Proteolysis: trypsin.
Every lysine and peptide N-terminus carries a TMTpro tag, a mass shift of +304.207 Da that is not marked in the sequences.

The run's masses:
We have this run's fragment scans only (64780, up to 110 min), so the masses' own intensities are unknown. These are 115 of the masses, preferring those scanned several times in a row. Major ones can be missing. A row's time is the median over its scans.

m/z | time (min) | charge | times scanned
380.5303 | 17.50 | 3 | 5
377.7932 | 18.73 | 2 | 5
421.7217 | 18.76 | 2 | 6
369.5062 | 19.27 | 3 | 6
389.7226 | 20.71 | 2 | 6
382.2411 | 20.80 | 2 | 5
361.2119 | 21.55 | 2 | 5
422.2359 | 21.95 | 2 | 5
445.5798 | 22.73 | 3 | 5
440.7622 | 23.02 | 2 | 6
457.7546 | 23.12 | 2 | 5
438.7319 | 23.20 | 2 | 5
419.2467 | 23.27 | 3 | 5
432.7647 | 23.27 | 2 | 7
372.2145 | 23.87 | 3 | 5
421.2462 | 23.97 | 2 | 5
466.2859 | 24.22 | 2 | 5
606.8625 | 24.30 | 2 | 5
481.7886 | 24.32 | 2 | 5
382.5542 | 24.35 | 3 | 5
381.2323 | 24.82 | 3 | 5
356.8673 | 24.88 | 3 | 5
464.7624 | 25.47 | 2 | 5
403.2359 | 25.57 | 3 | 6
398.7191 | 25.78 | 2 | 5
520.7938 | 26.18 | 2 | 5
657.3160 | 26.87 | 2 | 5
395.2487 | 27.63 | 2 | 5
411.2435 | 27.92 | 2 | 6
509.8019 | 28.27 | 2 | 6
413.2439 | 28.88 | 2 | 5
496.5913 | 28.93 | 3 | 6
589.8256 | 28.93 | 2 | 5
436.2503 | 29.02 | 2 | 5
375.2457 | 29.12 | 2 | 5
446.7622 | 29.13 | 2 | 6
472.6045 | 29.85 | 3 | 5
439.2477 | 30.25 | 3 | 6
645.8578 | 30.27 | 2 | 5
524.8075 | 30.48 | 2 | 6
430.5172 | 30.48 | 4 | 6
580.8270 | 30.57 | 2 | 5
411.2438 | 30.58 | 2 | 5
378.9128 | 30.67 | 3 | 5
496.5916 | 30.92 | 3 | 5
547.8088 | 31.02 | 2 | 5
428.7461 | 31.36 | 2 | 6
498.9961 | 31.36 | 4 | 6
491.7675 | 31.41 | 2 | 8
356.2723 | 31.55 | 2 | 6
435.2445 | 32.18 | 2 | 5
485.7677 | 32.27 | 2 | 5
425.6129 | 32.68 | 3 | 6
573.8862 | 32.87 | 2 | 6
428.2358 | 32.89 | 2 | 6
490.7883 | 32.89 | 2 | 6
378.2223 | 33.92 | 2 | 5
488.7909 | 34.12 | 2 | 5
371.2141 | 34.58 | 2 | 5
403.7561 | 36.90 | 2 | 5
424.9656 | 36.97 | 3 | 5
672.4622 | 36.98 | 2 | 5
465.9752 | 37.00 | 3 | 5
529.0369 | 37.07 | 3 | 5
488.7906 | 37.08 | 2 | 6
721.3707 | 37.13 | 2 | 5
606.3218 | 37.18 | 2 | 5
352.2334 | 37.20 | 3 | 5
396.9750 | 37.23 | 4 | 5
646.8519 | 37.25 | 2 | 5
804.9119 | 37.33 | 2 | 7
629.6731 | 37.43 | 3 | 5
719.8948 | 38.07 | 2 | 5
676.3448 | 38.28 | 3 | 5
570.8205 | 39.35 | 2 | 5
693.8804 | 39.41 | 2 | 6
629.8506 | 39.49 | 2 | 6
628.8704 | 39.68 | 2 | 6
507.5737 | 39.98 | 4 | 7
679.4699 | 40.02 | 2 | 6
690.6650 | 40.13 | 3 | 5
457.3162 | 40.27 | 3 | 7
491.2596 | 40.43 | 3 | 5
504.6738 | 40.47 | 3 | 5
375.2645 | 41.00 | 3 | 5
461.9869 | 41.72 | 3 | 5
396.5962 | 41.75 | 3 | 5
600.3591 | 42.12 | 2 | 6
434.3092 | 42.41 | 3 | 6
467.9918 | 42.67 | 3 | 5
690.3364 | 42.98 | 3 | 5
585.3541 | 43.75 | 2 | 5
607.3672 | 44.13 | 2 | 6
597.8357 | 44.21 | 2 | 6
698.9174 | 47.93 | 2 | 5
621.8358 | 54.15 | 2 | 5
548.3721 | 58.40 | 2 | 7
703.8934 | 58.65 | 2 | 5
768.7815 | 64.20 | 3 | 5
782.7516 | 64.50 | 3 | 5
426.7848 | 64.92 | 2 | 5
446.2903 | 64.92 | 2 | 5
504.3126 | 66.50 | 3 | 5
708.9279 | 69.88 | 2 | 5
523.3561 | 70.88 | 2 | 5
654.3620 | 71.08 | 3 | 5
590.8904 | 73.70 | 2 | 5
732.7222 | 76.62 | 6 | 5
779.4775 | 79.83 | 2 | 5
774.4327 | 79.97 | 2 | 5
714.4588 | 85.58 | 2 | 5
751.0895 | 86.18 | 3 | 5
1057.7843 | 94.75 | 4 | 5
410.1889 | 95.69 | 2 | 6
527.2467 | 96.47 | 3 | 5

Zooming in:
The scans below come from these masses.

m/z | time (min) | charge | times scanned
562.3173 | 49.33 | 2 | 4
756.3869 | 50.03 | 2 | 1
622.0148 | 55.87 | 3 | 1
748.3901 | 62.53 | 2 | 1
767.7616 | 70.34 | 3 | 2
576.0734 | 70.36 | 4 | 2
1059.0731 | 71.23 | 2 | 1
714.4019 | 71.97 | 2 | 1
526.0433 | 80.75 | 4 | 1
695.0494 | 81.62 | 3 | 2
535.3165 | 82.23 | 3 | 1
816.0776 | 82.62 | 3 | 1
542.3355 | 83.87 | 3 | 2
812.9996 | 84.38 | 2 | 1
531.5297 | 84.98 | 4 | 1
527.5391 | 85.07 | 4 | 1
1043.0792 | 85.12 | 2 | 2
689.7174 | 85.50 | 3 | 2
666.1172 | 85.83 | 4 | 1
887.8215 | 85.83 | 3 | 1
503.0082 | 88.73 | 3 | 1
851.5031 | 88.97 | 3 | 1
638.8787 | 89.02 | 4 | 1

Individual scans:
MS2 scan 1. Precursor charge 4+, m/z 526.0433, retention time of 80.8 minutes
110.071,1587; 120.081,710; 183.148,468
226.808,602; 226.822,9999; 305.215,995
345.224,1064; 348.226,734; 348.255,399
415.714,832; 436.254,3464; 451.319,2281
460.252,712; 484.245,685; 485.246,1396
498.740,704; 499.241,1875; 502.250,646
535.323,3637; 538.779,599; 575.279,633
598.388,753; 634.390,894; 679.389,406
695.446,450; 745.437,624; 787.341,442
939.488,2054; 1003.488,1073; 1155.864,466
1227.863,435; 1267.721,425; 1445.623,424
Ions assigned:
345.224 y3
460.252 y4
575.279 y5
1003.488 y9
502.250 y9^2
436.254 b1
535.323 b2
634.390 b3
939.488 y9-CH4SO
110.071 Imm-H
305.215 whole tag
Assignment: MVVTLIHPIAM[Oxidation]DDGLR
Reliability: very likely, 90%

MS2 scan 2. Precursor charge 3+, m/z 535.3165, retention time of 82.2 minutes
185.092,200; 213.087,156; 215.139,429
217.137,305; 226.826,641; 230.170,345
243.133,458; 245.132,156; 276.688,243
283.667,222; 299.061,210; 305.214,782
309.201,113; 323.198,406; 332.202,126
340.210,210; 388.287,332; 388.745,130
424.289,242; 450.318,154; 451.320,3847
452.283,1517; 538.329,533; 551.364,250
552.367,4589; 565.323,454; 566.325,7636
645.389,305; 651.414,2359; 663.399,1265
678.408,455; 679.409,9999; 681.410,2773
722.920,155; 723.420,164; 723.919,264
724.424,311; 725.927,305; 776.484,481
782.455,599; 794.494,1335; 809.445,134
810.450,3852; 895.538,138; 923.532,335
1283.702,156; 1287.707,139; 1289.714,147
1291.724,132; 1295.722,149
Ions assigned:
451.320 y1
552.367 y2
276.688 y2^2
681.410 y3
794.494 y4
452.283 b1
566.325 b2
679.409 b3
810.450 b4
923.532 b5
663.399 y3-H2O
332.202 y3-H2O^2
776.484 y4-H2O
388.745 y4-H2O^2
424.289 a1
538.329 a2
651.414 a3
782.455 a4
895.538 a5
215.139 LE-CO internal
217.137 LM-CO internal
243.133 LE internal
245.132 LM internal
305.214 whole tag
Assignment: FNLMLETK
Reliability: near certain, 99%

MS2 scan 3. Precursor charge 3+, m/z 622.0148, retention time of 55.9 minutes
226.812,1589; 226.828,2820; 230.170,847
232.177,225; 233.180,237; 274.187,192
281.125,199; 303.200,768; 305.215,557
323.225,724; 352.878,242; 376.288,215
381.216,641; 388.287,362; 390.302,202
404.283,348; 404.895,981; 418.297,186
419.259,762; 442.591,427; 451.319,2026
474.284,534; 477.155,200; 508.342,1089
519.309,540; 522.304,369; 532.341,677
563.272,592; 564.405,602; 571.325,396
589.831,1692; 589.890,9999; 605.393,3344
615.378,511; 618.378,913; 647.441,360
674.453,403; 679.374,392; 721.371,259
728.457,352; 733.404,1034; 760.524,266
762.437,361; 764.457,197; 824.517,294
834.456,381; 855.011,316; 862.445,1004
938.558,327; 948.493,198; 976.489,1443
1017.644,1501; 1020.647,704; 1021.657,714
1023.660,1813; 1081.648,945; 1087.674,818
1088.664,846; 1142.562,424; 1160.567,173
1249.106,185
Ions assigned:
451.319 y1
508.342 y2
605.393 y3
303.200 y3^2
404.283 b1
519.309 b2
618.378 b3
733.404 b4
862.445 b5
976.489 b6
1160.567 b8
1142.562 b8-H2O
376.288 a1
834.456 a5
948.493 a6
305.215 whole tag
Assignment: VN[Deamidated]VDENPSVPGK
Reliability: near certain, 99%

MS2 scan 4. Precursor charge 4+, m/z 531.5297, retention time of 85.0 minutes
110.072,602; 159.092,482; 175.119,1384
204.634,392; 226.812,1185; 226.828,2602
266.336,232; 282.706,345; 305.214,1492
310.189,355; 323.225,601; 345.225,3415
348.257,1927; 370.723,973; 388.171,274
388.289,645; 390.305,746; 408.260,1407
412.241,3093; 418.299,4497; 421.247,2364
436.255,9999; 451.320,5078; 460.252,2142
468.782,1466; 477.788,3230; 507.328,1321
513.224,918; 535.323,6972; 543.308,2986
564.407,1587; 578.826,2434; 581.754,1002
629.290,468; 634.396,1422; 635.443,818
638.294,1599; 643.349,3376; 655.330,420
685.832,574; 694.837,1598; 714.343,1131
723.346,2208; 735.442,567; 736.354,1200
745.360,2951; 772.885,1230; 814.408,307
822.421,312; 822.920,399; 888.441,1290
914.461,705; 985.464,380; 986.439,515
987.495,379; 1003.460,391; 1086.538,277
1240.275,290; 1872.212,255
Relative to scan 1, this peptide measures about 21.95 Da heavier. The peaks in common include that scan's b1, b2, b3, y3 and y4. Moved by the same mass, divided by the ion's charge: that scan's y9^2 to 513.224.
Ions assigned:
175.119 y1
345.225 y3
460.252 y4
513.224 y9^2
581.754 y10^2
388.171 y10^3
638.294 y11^2
694.837 y12^2
745.360 y13^2
436.255 b1
535.323 b2
634.396 b3
735.442 b4
629.290 y11-H2O^2
685.832 y12-H2O^2
736.354 y13-H2O^2
408.260 a1
507.328 a2
110.072 Imm-H
305.214 whole tag
Assignment: MVVTLIHPIAMDDGLR + a calcium ion in place of two protons (+37.947 Da) (site open)
Reliability: very likely, 90%

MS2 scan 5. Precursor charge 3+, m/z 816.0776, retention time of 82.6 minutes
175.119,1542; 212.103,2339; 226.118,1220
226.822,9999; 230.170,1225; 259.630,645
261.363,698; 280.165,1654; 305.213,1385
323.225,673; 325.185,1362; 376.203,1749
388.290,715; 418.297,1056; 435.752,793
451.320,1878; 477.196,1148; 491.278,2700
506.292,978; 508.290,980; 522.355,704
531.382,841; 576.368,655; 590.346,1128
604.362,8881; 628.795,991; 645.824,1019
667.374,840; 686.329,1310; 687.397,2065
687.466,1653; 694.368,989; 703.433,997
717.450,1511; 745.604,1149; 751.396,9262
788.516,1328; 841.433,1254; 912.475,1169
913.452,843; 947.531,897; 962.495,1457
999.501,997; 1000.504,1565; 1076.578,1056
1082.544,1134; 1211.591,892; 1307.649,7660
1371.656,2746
Ions assigned:
175.119 y1
508.290 y4
694.368 y5
841.433 y6
912.475 y7
999.501 y8
1371.656 y11
686.329 y11^2
491.278 b2
604.362 b3
751.396 b4
962.495 b6
1082.544 y9-CH4SO
628.795 y10-H2O^2
1307.649 y11-CH4SO
687.397 b4-CH4SO
576.368 a3
325.185 PNI internal
305.213 whole tag
Assignment: GEIM[Oxidation]PNIPQM[Oxidation]SAFWYAVR
Reliability: near certain, 99%

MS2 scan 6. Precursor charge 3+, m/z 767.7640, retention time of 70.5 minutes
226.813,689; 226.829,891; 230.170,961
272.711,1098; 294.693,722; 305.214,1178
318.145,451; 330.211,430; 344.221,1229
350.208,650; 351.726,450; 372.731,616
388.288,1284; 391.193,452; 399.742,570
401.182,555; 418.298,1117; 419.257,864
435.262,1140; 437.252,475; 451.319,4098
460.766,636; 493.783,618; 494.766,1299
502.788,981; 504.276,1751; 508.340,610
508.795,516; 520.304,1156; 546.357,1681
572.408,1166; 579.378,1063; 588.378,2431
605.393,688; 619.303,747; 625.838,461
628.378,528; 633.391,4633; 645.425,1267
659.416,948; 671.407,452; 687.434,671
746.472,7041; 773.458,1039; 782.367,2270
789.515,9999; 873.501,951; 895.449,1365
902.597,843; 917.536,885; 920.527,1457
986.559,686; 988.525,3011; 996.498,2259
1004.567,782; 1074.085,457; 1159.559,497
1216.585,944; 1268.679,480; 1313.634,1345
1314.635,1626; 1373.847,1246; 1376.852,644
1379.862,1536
Ions assigned:
451.319 y1
588.378 y2
294.693 y2^2
659.416 y3
330.211 y3^2
773.458 y4
920.527 y5
460.766 y5^2
418.298 b1
546.357 b2
645.425 b3
917.536 b6
1004.567 b7
1268.679 b9
508.795 y6-NH3^2
986.559 b7-H2O
305.214 whole tag
Assignment: LQVGSQSYTIFNAHK
Reliability: near certain, 99%
Apparently also in the isolation window: NTLIPLQK/2 at m/z 767.99, with b2 520.304, y2 579.378, b3 633.391, b4 746.472, y4 789.515, y5 902.597

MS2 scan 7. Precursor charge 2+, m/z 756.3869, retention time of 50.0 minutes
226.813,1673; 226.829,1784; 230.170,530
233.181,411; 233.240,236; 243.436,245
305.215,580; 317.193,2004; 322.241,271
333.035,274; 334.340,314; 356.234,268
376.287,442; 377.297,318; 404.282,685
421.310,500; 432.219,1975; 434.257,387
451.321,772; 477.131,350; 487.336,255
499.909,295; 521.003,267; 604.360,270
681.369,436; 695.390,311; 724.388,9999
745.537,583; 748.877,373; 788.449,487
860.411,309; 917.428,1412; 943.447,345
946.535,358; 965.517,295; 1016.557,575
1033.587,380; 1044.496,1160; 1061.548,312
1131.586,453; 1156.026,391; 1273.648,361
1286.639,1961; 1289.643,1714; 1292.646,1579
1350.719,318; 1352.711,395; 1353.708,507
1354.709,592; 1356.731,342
Ions assigned:
317.193 y3
432.219 y4
860.411 y8
404.282 b1
943.447 y9-CH4SO
1044.496 y10-CH4SO
788.449 b5-CH4SO
1016.557 b7-CH4SO
1131.586 b8-CH4SO
376.287 a1
724.388 precursor-CH4SO^2
305.215 whole tag
Assignment: VTM[Oxidation]AELDDAAR
Reliability: very likely, 90%

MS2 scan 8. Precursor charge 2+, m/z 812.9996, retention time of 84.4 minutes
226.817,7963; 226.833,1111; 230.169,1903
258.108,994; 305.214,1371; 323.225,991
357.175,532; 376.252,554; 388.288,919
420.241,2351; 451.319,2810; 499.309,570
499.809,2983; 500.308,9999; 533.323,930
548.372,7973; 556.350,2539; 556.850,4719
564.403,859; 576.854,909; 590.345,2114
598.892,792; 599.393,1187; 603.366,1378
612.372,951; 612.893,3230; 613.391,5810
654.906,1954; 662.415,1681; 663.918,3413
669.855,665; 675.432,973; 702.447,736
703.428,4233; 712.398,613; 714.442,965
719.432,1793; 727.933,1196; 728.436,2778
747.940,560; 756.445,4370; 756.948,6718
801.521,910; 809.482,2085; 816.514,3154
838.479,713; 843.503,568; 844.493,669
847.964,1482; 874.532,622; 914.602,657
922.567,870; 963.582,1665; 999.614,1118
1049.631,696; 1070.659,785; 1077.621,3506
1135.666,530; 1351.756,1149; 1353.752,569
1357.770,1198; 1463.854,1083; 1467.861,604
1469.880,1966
Ions assigned:
451.319 y1
548.372 y2
662.415 y3
809.482 y4
922.567 y5
420.241 b1
533.323 b2
590.345 b3
703.428 b4
816.514 b5
963.582 b6
1077.621 b7
675.432 a4
1049.631 a7
305.214 whole tag
Assignment: DLGLIFNPK
Reliability: near certain, 99%

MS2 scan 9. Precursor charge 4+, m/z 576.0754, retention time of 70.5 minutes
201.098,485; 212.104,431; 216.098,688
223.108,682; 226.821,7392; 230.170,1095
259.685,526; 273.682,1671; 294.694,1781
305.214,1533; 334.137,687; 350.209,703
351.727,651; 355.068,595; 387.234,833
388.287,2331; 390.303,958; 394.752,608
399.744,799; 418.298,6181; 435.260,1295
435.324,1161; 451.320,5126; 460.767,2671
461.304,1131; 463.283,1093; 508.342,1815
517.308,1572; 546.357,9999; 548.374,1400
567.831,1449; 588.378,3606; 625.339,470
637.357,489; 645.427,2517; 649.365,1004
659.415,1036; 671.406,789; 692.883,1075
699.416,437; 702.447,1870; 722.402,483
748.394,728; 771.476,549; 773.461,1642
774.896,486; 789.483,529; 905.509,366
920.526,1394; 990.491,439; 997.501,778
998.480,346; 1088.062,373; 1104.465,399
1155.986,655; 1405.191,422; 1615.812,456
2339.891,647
Same neutral mass as scan 6, at another charge and at about the same time. The peaks in common include scan 6's b3, y1, y2, y2^2, y3, y4, y5 and y5^2.
Ions assigned:
451.320 y1
588.378 y2
294.694 y2^2
659.415 y3
773.461 y4
387.234 y4^2
920.526 y5
460.767 y5^2
517.308 y6^2
567.831 y7^2
649.365 y8^2
692.883 y9^2
418.298 b1
546.357 b2
645.427 b3
702.447 b4
789.483 b5
748.394 y10-NH3^2
771.476 b5-H2O
390.303 a1
216.098 SQ internal
305.214 whole tag
Assignment: LQVGSQSYTIFNAHK
Reliability: near certain, 99%

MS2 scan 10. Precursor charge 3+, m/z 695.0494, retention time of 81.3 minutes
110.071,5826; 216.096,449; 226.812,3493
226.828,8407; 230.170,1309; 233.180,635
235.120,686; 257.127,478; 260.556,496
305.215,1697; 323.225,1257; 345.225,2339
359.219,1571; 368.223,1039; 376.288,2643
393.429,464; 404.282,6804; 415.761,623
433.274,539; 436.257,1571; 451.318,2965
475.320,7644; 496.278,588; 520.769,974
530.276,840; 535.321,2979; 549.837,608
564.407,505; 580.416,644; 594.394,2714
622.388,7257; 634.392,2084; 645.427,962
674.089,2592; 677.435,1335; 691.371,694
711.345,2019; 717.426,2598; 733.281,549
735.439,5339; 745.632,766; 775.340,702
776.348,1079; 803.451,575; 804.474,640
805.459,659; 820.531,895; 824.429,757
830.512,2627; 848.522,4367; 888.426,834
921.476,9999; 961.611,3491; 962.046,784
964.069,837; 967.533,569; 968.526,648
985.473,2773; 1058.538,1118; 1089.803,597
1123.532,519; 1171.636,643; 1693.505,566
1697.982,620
Ions assigned:
345.225 y3
775.340 y7
888.426 y8
985.473 y9
436.257 b1
535.321 b2
634.392 b3
735.439 b4
848.522 b5
961.611 b6
549.837 b7^2
711.345 y7-CH4SO
824.429 y8-CH4SO
921.476 y9-CH4SO
1058.538 y10-CH4SO
717.426 b4-H2O
830.512 b5-H2O
803.451 b12-H2O^2
820.531 a5
110.071 Imm-H
305.215 whole tag
Assignment: MVVTLIHPIAM[Oxidation]D[Dehydrated]DGLR
Reliability: toss-up, 45%
Alternatives: MVVTLIHPIAM[Oxidation]DD[Dehydrated]GLR [toss-up, 45%]
The fragments leave the site open.

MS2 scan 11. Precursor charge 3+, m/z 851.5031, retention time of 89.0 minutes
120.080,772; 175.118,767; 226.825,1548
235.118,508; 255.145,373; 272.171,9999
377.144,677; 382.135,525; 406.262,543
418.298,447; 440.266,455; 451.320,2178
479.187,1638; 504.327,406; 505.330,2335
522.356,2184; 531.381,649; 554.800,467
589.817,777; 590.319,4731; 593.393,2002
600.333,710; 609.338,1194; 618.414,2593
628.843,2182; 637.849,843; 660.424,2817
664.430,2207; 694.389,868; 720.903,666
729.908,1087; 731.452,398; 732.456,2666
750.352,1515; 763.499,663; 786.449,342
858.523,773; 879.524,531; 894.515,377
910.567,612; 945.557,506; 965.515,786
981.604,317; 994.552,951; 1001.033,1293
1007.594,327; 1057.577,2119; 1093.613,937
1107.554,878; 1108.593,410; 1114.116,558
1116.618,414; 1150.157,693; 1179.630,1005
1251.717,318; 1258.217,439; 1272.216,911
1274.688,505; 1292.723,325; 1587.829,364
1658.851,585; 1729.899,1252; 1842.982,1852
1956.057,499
Ions assigned:
451.320 y1
522.356 y2
593.393 y3
664.430 y4
763.499 y5
910.567 y6
981.604 y7
418.298 b1
531.381 b2
660.424 b3
858.523 b5
945.557 b6
1116.618 b8
1274.688 b10
505.330 y2-NH3
120.080 Imm-F
Assignment: IIEPTSGNTGIALAFVAAAK
Reliability: likely, 65%
Alternatives: ILEPTSGNTGIALAFVAAAK [long shot, 35%]
Leucine and isoleucine cannot be told apart here.
Apparently also in the isolation window: TVINFDNAIIAAGSRPIQLPFIPHEDPR/4 at m/z 852.22, with y1 175.118, y2 272.171, b3 618.414, b4 732.456, y6 750.352, b5 879.524, b6 994.552, y9 1107.554, b7 1108.593, b8 1179.630, b9 1292.723

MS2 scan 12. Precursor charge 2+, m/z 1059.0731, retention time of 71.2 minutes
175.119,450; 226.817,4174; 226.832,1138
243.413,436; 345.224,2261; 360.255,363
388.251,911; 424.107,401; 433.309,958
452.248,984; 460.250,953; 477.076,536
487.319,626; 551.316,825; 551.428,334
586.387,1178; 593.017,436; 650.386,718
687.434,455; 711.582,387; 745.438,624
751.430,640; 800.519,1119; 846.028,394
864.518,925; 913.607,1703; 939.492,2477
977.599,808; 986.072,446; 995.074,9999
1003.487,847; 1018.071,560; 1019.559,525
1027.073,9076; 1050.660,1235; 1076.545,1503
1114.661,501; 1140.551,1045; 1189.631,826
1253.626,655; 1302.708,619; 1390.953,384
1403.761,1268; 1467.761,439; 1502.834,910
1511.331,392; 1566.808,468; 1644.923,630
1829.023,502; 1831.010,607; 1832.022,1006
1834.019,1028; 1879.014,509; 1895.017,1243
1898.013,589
Relative to scan 1, this peptide measures about 15.99 Da heavier. Recurring here: that scan's y3, y4 and y9. Moved by the same mass: scan 1's b1 to 452.248, b2 to 551.316, b3 to 650.386.
Ions assigned:
175.119 y1
345.224 y3
460.250 y4
1003.487 y9
1140.551 y10
1253.626 y11
1467.761 y13
1566.808 y14
452.248 b1
551.316 b2
650.386 b3
751.430 b4
864.518 b5
977.599 b6
1114.661 b7
939.492 y9-CH4SO
1076.545 y10-CH4SO
1189.631 y11-CH4SO
1302.708 y12-CH4SO
1403.761 y13-CH4SO
1502.834 y14-CH4SO
487.319 b2-CH4SO
586.387 b3-CH4SO
687.434 b4-CH4SO
800.519 b5-CH4SO
913.607 b6-CH4SO
1050.660 b7-CH4SO
1027.073 precursor-CH4SO^2
Assignment: M[Oxidation]VVTLIHPIAM[Oxidation]DDGLR
Reliability: near certain, 99%

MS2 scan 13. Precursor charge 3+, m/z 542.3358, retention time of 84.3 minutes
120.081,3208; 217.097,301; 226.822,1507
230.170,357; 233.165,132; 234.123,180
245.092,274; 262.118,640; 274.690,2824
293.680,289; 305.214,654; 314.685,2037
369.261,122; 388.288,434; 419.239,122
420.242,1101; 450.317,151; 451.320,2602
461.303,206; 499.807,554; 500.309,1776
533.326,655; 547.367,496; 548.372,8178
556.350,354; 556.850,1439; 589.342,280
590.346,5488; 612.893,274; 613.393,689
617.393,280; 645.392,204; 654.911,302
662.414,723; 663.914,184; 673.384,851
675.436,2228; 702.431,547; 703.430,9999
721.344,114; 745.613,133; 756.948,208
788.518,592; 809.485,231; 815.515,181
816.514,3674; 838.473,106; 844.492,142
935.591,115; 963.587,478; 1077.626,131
Same neutral mass as scan 8, at another charge and at about the same time. Shared peaks include scan 8's b4, b5, b6, b7, y1, y2, y3 and y4.
Ions assigned:
451.320 y1
548.372 y2
274.690 y2^2
662.414 y3
809.485 y4
420.242 b1
533.326 b2
590.346 b3
703.430 b4
816.514 b5
963.587 b6
1077.626 b7
645.392 y3-NH3
675.436 a4
788.518 a5
935.591 a6
234.123 FN-CO internal
262.118 FN internal
120.081 Imm-F
305.214 whole tag
Assignment: DLGLIFNPK
Reliability: near certain, 99%

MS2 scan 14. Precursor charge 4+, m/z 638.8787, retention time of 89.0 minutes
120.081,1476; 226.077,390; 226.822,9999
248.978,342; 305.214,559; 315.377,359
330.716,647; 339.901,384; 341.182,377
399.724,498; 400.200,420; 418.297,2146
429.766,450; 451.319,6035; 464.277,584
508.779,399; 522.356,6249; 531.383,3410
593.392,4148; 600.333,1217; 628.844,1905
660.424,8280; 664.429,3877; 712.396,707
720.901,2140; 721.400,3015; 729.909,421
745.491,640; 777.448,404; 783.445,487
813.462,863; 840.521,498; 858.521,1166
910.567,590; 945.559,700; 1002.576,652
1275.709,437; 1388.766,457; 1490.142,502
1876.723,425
Ions assigned:
451.319 y1
522.356 y2
593.392 y3
664.429 y4
910.567 y6
418.297 b1
531.383 b2
660.424 b3
858.521 b5
945.559 b6
1002.576 b7
840.521 b5-H2O
120.081 Imm-F
305.214 whole tag
Assignment: IIEPTSGNTGIALAFVAAAK
Reliability: likely, 65%
Alternatives: ILEPTSGNTGIALAFVAAAK [long shot, 35%]
Leucine and isoleucine cannot be told apart here.

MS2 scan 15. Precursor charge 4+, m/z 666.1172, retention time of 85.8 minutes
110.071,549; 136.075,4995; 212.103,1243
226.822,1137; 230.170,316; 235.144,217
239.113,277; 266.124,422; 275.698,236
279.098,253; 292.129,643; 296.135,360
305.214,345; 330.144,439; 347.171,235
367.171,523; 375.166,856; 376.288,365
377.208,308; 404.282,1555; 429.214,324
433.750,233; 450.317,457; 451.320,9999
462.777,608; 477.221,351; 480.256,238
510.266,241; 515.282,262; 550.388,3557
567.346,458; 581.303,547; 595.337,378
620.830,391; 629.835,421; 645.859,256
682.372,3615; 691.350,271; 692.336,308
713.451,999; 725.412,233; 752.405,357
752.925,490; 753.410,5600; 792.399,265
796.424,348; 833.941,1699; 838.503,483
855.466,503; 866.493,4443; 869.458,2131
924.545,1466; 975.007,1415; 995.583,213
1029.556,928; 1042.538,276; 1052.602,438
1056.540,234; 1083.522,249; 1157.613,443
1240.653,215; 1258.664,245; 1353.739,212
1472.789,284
Ions assigned:
451.320 y1
550.388 y2
275.698 y2^2
713.451 y3
924.545 y5
462.777 y5^2
995.583 y6
1052.602 y7
595.337 y8^2
645.859 y9^2
752.925 y11^2
404.282 b1
567.346 b2
682.372 b3
753.410 b4
866.493 b5
1029.556 b6
1157.613 b7
1258.664 b8
1472.789 b10
833.941 b12^2
869.458 b13^2
975.007 b15^2
1056.540 b16^2
1240.653 b8-H2O
1353.739 b9-H2O
796.424 b11-H2O^2
376.288 a1
725.412 a4
838.503 a5
212.103 PN internal
239.113 TH internal
266.124 HGA internal
279.098 YD internal
292.129 YQ internal
296.135 THG internal
367.171 THGA internal
375.166 PNY internal
110.071 Imm-H
136.075 Imm-Y
305.214 whole tag
Assignment: VYDALYQTITHGAPNYVK
Reliability: near certain, 99%

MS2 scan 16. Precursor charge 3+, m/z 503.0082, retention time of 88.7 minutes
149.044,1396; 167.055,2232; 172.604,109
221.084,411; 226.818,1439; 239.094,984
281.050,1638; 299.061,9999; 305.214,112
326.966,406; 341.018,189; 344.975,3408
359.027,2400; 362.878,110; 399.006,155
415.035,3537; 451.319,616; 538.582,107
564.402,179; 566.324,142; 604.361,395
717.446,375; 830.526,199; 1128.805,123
Ions assigned:
451.319 y1
564.402 y2
604.361 b3
717.446 b4
830.526 b5
305.214 whole tag
Assignment: EVALLLLK
Reliability: very likely, 90%

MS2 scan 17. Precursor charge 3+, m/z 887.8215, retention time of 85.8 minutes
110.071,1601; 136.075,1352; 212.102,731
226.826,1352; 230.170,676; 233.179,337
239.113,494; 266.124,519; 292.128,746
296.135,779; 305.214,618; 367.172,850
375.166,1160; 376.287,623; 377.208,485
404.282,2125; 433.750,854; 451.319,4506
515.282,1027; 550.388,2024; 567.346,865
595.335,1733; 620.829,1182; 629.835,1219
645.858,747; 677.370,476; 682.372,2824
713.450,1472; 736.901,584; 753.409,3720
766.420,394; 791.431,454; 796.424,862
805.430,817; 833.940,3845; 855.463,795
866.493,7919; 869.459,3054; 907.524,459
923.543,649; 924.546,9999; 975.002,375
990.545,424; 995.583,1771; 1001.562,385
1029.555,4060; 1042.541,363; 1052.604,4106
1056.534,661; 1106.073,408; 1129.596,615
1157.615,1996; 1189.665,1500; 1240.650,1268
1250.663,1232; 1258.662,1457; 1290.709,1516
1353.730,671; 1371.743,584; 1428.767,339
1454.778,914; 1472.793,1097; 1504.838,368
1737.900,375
Same neutral mass as scan 15, at another charge and at about the same time. Recurring here: that scan's y1, y2, y3, y5, y6, y7, y8^2 and y9^2.
Ions assigned:
451.319 y1
550.388 y2
713.450 y3
924.546 y5
995.583 y6
1052.604 y7
1189.665 y8
595.335 y8^2
1290.709 y9
645.858 y9^2
1504.838 y11
990.545 y15^2
1129.596 y17^2
404.282 b1
567.346 b2
682.372 b3
753.409 b4
866.493 b5
1029.555 b6
1157.615 b7
1258.662 b8
1371.743 b9
1472.793 b10
805.430 b11^2
833.940 b12^2
1737.900 b13
869.459 b13^2
975.002 b15^2
1056.534 b16^2
1106.073 b17^2
907.524 y5-NH3
1240.650 b8-H2O
1353.730 b9-H2O
1454.778 b10-H2O
796.424 b11-H2O^2
376.287 a1
1001.562 a6
212.102 PN internal
239.113 TH internal
266.124 HGA internal
292.128 YQ internal
296.135 THG internal
367.172 THGA internal
375.166 PNY internal
110.071 Imm-H
136.075 Imm-Y
305.214 whole tag
Assignment: VYDALYQTITHGAPNYVK
Reliability: near certain, 99%

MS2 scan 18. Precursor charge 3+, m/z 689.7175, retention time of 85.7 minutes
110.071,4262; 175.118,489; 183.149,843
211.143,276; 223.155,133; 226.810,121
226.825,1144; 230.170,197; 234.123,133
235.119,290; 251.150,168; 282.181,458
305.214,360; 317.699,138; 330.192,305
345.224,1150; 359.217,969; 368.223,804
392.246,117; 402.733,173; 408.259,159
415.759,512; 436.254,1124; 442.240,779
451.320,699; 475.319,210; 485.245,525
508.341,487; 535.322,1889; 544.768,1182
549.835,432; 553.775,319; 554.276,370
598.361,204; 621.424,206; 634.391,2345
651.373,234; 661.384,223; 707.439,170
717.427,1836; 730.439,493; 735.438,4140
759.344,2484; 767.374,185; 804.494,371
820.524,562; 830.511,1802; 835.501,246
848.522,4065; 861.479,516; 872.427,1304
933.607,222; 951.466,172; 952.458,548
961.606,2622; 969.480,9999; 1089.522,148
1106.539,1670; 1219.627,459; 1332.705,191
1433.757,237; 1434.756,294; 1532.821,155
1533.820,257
Relative to scan 1, this peptide measures about 34.01 Da lighter. Recurring here: scan 1's b1, b2, b3 and y3. Shifted by that mass, divided by the ion's charge: scan 1's y9 to 969.480, y9^2 to 485.245.
Ions assigned:
175.118 y1
345.224 y3
442.240 y4
759.344 y7
872.427 y8
969.480 y9
485.245 y9^2
1106.539 y10
553.775 y10^2
1219.627 y11
1332.705 y12
1433.757 y13
1532.821 y14
436.254 b1
535.322 b2
634.391 b3
735.438 b4
848.522 b5
961.606 b6
549.835 b7^2
598.361 b8^2
951.466 y9-H2O
952.458 y9-NH3
1089.522 y10-NH3
544.768 y10-H2O^2
717.427 b4-H2O
830.511 b5-H2O
408.259 a1
707.439 a4
820.524 a5
933.607 a6
183.149 PI-CO internal
211.143 PI internal
223.155 IH-CO internal
235.119 HP internal
251.150 IH internal
282.181 PIA internal
110.071 Imm-H
305.214 whole tag
554.276 y10^2 13C
1434.756 y13 13C
1533.820 y14 13C
Assignment: MVVTLIHPIAMDD[Dehydrated]GLR
Reliability: likely, 80%
Alternatives: MVVTLIHPIAMD[Dehydrated]DGLR [long shot, 5%]
The fragments leave the site open.

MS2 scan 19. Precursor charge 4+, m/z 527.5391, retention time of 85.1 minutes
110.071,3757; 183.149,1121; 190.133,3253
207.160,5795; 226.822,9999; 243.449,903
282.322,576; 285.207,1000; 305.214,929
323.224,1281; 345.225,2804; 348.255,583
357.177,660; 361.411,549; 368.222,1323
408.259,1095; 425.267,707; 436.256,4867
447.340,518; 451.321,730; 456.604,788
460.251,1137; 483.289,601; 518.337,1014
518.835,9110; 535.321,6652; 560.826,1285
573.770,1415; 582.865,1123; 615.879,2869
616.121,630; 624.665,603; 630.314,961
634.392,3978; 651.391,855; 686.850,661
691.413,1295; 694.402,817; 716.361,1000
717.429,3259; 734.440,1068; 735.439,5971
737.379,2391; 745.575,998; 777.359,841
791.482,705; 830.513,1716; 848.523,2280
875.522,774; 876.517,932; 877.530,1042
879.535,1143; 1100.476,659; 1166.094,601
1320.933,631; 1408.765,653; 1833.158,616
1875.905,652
Ions assigned: none made
Assignment: not identified

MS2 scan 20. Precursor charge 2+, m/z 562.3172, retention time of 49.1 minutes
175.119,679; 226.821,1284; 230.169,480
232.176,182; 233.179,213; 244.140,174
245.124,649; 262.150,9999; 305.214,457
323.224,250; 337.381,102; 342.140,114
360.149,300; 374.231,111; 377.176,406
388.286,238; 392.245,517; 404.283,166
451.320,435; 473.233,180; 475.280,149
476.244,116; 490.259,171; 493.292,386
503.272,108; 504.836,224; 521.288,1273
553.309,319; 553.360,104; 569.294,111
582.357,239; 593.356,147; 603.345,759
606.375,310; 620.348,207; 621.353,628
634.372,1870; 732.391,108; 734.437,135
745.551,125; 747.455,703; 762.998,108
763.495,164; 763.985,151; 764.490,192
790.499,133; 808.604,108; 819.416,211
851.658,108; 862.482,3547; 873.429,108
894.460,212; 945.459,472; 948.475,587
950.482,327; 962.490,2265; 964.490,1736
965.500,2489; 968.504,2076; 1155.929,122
Ions assigned:
175.119 y1
262.150 y2
377.176 y3
490.259 y4
603.345 y5
732.391 y6
392.245 b1
521.288 b2
634.372 b3
747.455 b4
862.482 b5
244.140 y2-H2O
245.124 y2-NH3
360.149 y3-NH3
473.233 y4-NH3
503.272 b2-H2O
493.292 a2
606.375 a3
553.309 precursor-H2O^2
305.214 whole tag
Assignment: SELLDSR
Reliability: near certain, 99%

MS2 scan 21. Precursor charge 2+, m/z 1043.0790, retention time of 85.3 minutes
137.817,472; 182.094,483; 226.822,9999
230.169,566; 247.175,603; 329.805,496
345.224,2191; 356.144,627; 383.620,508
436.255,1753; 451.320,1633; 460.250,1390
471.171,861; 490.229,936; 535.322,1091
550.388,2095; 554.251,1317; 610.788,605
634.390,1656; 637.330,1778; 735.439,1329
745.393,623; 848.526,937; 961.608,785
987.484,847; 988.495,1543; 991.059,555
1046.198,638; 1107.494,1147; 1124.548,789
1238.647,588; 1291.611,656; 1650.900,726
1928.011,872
Relative to scan 1, the neutral mass is about 16.00 Da lighter. The peaks in common include scan 1's b1, b2, b3, y3 and y4. Moved by the same mass: that scan's y9 to 987.484.
Ions assigned:
345.224 y3
460.250 y4
987.484 y9
1124.548 y10
436.255 b1
535.322 b2
634.390 b3
735.439 b4
848.526 b5
961.608 b6
Assignment: MVVTLIHPIAMDDGLR
Reliability: near certain, 99%

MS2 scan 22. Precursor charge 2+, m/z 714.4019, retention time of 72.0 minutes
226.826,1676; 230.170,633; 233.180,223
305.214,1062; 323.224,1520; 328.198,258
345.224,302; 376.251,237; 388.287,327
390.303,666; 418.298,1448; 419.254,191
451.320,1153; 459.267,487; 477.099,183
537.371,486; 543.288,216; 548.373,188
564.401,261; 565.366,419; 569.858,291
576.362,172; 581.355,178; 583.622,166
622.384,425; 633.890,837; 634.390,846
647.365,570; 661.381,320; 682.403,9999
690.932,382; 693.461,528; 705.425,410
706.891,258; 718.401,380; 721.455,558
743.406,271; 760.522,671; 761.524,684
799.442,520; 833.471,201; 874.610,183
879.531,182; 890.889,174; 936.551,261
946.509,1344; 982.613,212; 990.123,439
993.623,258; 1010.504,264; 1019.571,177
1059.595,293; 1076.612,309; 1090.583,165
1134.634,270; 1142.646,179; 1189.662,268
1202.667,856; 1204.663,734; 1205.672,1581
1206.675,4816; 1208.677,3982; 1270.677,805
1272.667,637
Ions assigned:
345.224 y3
1010.504 y10
418.298 b1
565.366 b2
622.384 b3
721.455 b4
879.531 b6
936.551 b7
328.198 y3-NH3
799.442 y9-CH4SO
946.509 y10-CH4SO
1076.612 b9-CH4SO
390.303 a1
537.371 a2
693.461 a4
682.403 precursor-CH4SO^2
305.214 whole tag
Assignment: LFGVGTGM[Oxidation]GLR
Reliability: very likely, 90%

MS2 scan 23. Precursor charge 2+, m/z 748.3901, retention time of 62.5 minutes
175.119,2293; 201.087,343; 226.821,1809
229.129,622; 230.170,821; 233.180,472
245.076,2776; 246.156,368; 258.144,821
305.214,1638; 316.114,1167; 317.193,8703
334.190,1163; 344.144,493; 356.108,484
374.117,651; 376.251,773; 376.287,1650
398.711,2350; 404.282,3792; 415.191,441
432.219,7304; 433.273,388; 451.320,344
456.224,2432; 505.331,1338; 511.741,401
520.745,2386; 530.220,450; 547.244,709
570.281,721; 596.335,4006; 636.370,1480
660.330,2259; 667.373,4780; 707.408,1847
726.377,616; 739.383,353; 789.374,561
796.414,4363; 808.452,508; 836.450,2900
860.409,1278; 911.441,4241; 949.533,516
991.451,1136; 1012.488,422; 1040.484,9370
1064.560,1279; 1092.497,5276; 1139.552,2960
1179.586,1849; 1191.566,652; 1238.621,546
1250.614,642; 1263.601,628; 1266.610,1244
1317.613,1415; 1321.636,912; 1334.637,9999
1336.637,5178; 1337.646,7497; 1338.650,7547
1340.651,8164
Compared with scan 7, this peptide measures about 15.99 Da lighter. The peaks in common include scan 7's b1, y3, y4 and y8.
Ions assigned:
175.119 y1
246.156 y2
317.193 y3
432.219 y4
547.244 y5
660.330 y6
789.374 y7
860.409 y8
991.451 y9
1092.497 y10
404.282 b1
505.331 b2
636.370 b3
707.408 b4
836.450 b5
949.533 b6
1064.560 b7
1179.586 b8
1250.614 b9
229.129 y2-NH3
415.191 y4-NH3
530.220 y5-NH3
376.287 a1
808.452 a5
739.383 precursor-H2O^2
344.144 LDD internal
305.214 whole tag
Assignment: VTMAELDDAAR
Reliability: near certain, 99%

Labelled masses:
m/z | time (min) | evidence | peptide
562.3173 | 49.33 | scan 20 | SELLDSR
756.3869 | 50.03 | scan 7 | VTM[Oxidation]AELDDAAR
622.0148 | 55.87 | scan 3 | VN[Deamidated]VDENPSVPGK
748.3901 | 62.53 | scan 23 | VTMAELDDAAR
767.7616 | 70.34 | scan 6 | LQVGSQSYTIFNAHK
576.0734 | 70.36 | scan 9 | LQVGSQSYTIFNAHK
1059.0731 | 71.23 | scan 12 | M[Oxidation]VVTLIHPIAM[Oxidation]DDGLR
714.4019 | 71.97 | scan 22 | LFGVGTGM[Oxidation]GLR
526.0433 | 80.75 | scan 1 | MVVTLIHPIAM[Oxidation]DDGLR
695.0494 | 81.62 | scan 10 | MVVTLIHPIAM[Oxidation]D[Dehydrated]DGLR (site uncertain)
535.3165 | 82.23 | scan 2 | FNLMLETK
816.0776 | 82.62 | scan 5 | GEIM[Oxidation]PNIPQM[Oxidation]SAFWYAVR
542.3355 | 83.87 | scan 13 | DLGLIFNPK
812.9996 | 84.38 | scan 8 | DLGLIFNPK
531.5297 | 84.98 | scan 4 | MVVTLIHPIAMDDGLR and a calcium ion in place of two protons (+37.947 Da), position not fixed by the fragments
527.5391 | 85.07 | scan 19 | not assigned
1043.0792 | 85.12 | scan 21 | MVVTLIHPIAMDDGLR
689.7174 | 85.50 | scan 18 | MVVTLIHPIAMDD[Dehydrated]GLR (site uncertain)
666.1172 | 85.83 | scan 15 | VYDALYQTITHGAPNYVK
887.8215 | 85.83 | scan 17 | VYDALYQTITHGAPNYVK
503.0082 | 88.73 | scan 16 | EVALLLLK
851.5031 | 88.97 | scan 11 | IIEPTSGNTGIALAFVAAAK (I or L uncertain)
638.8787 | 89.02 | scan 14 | IIEPTSGNTGIALAFVAAAK (I or L uncertain)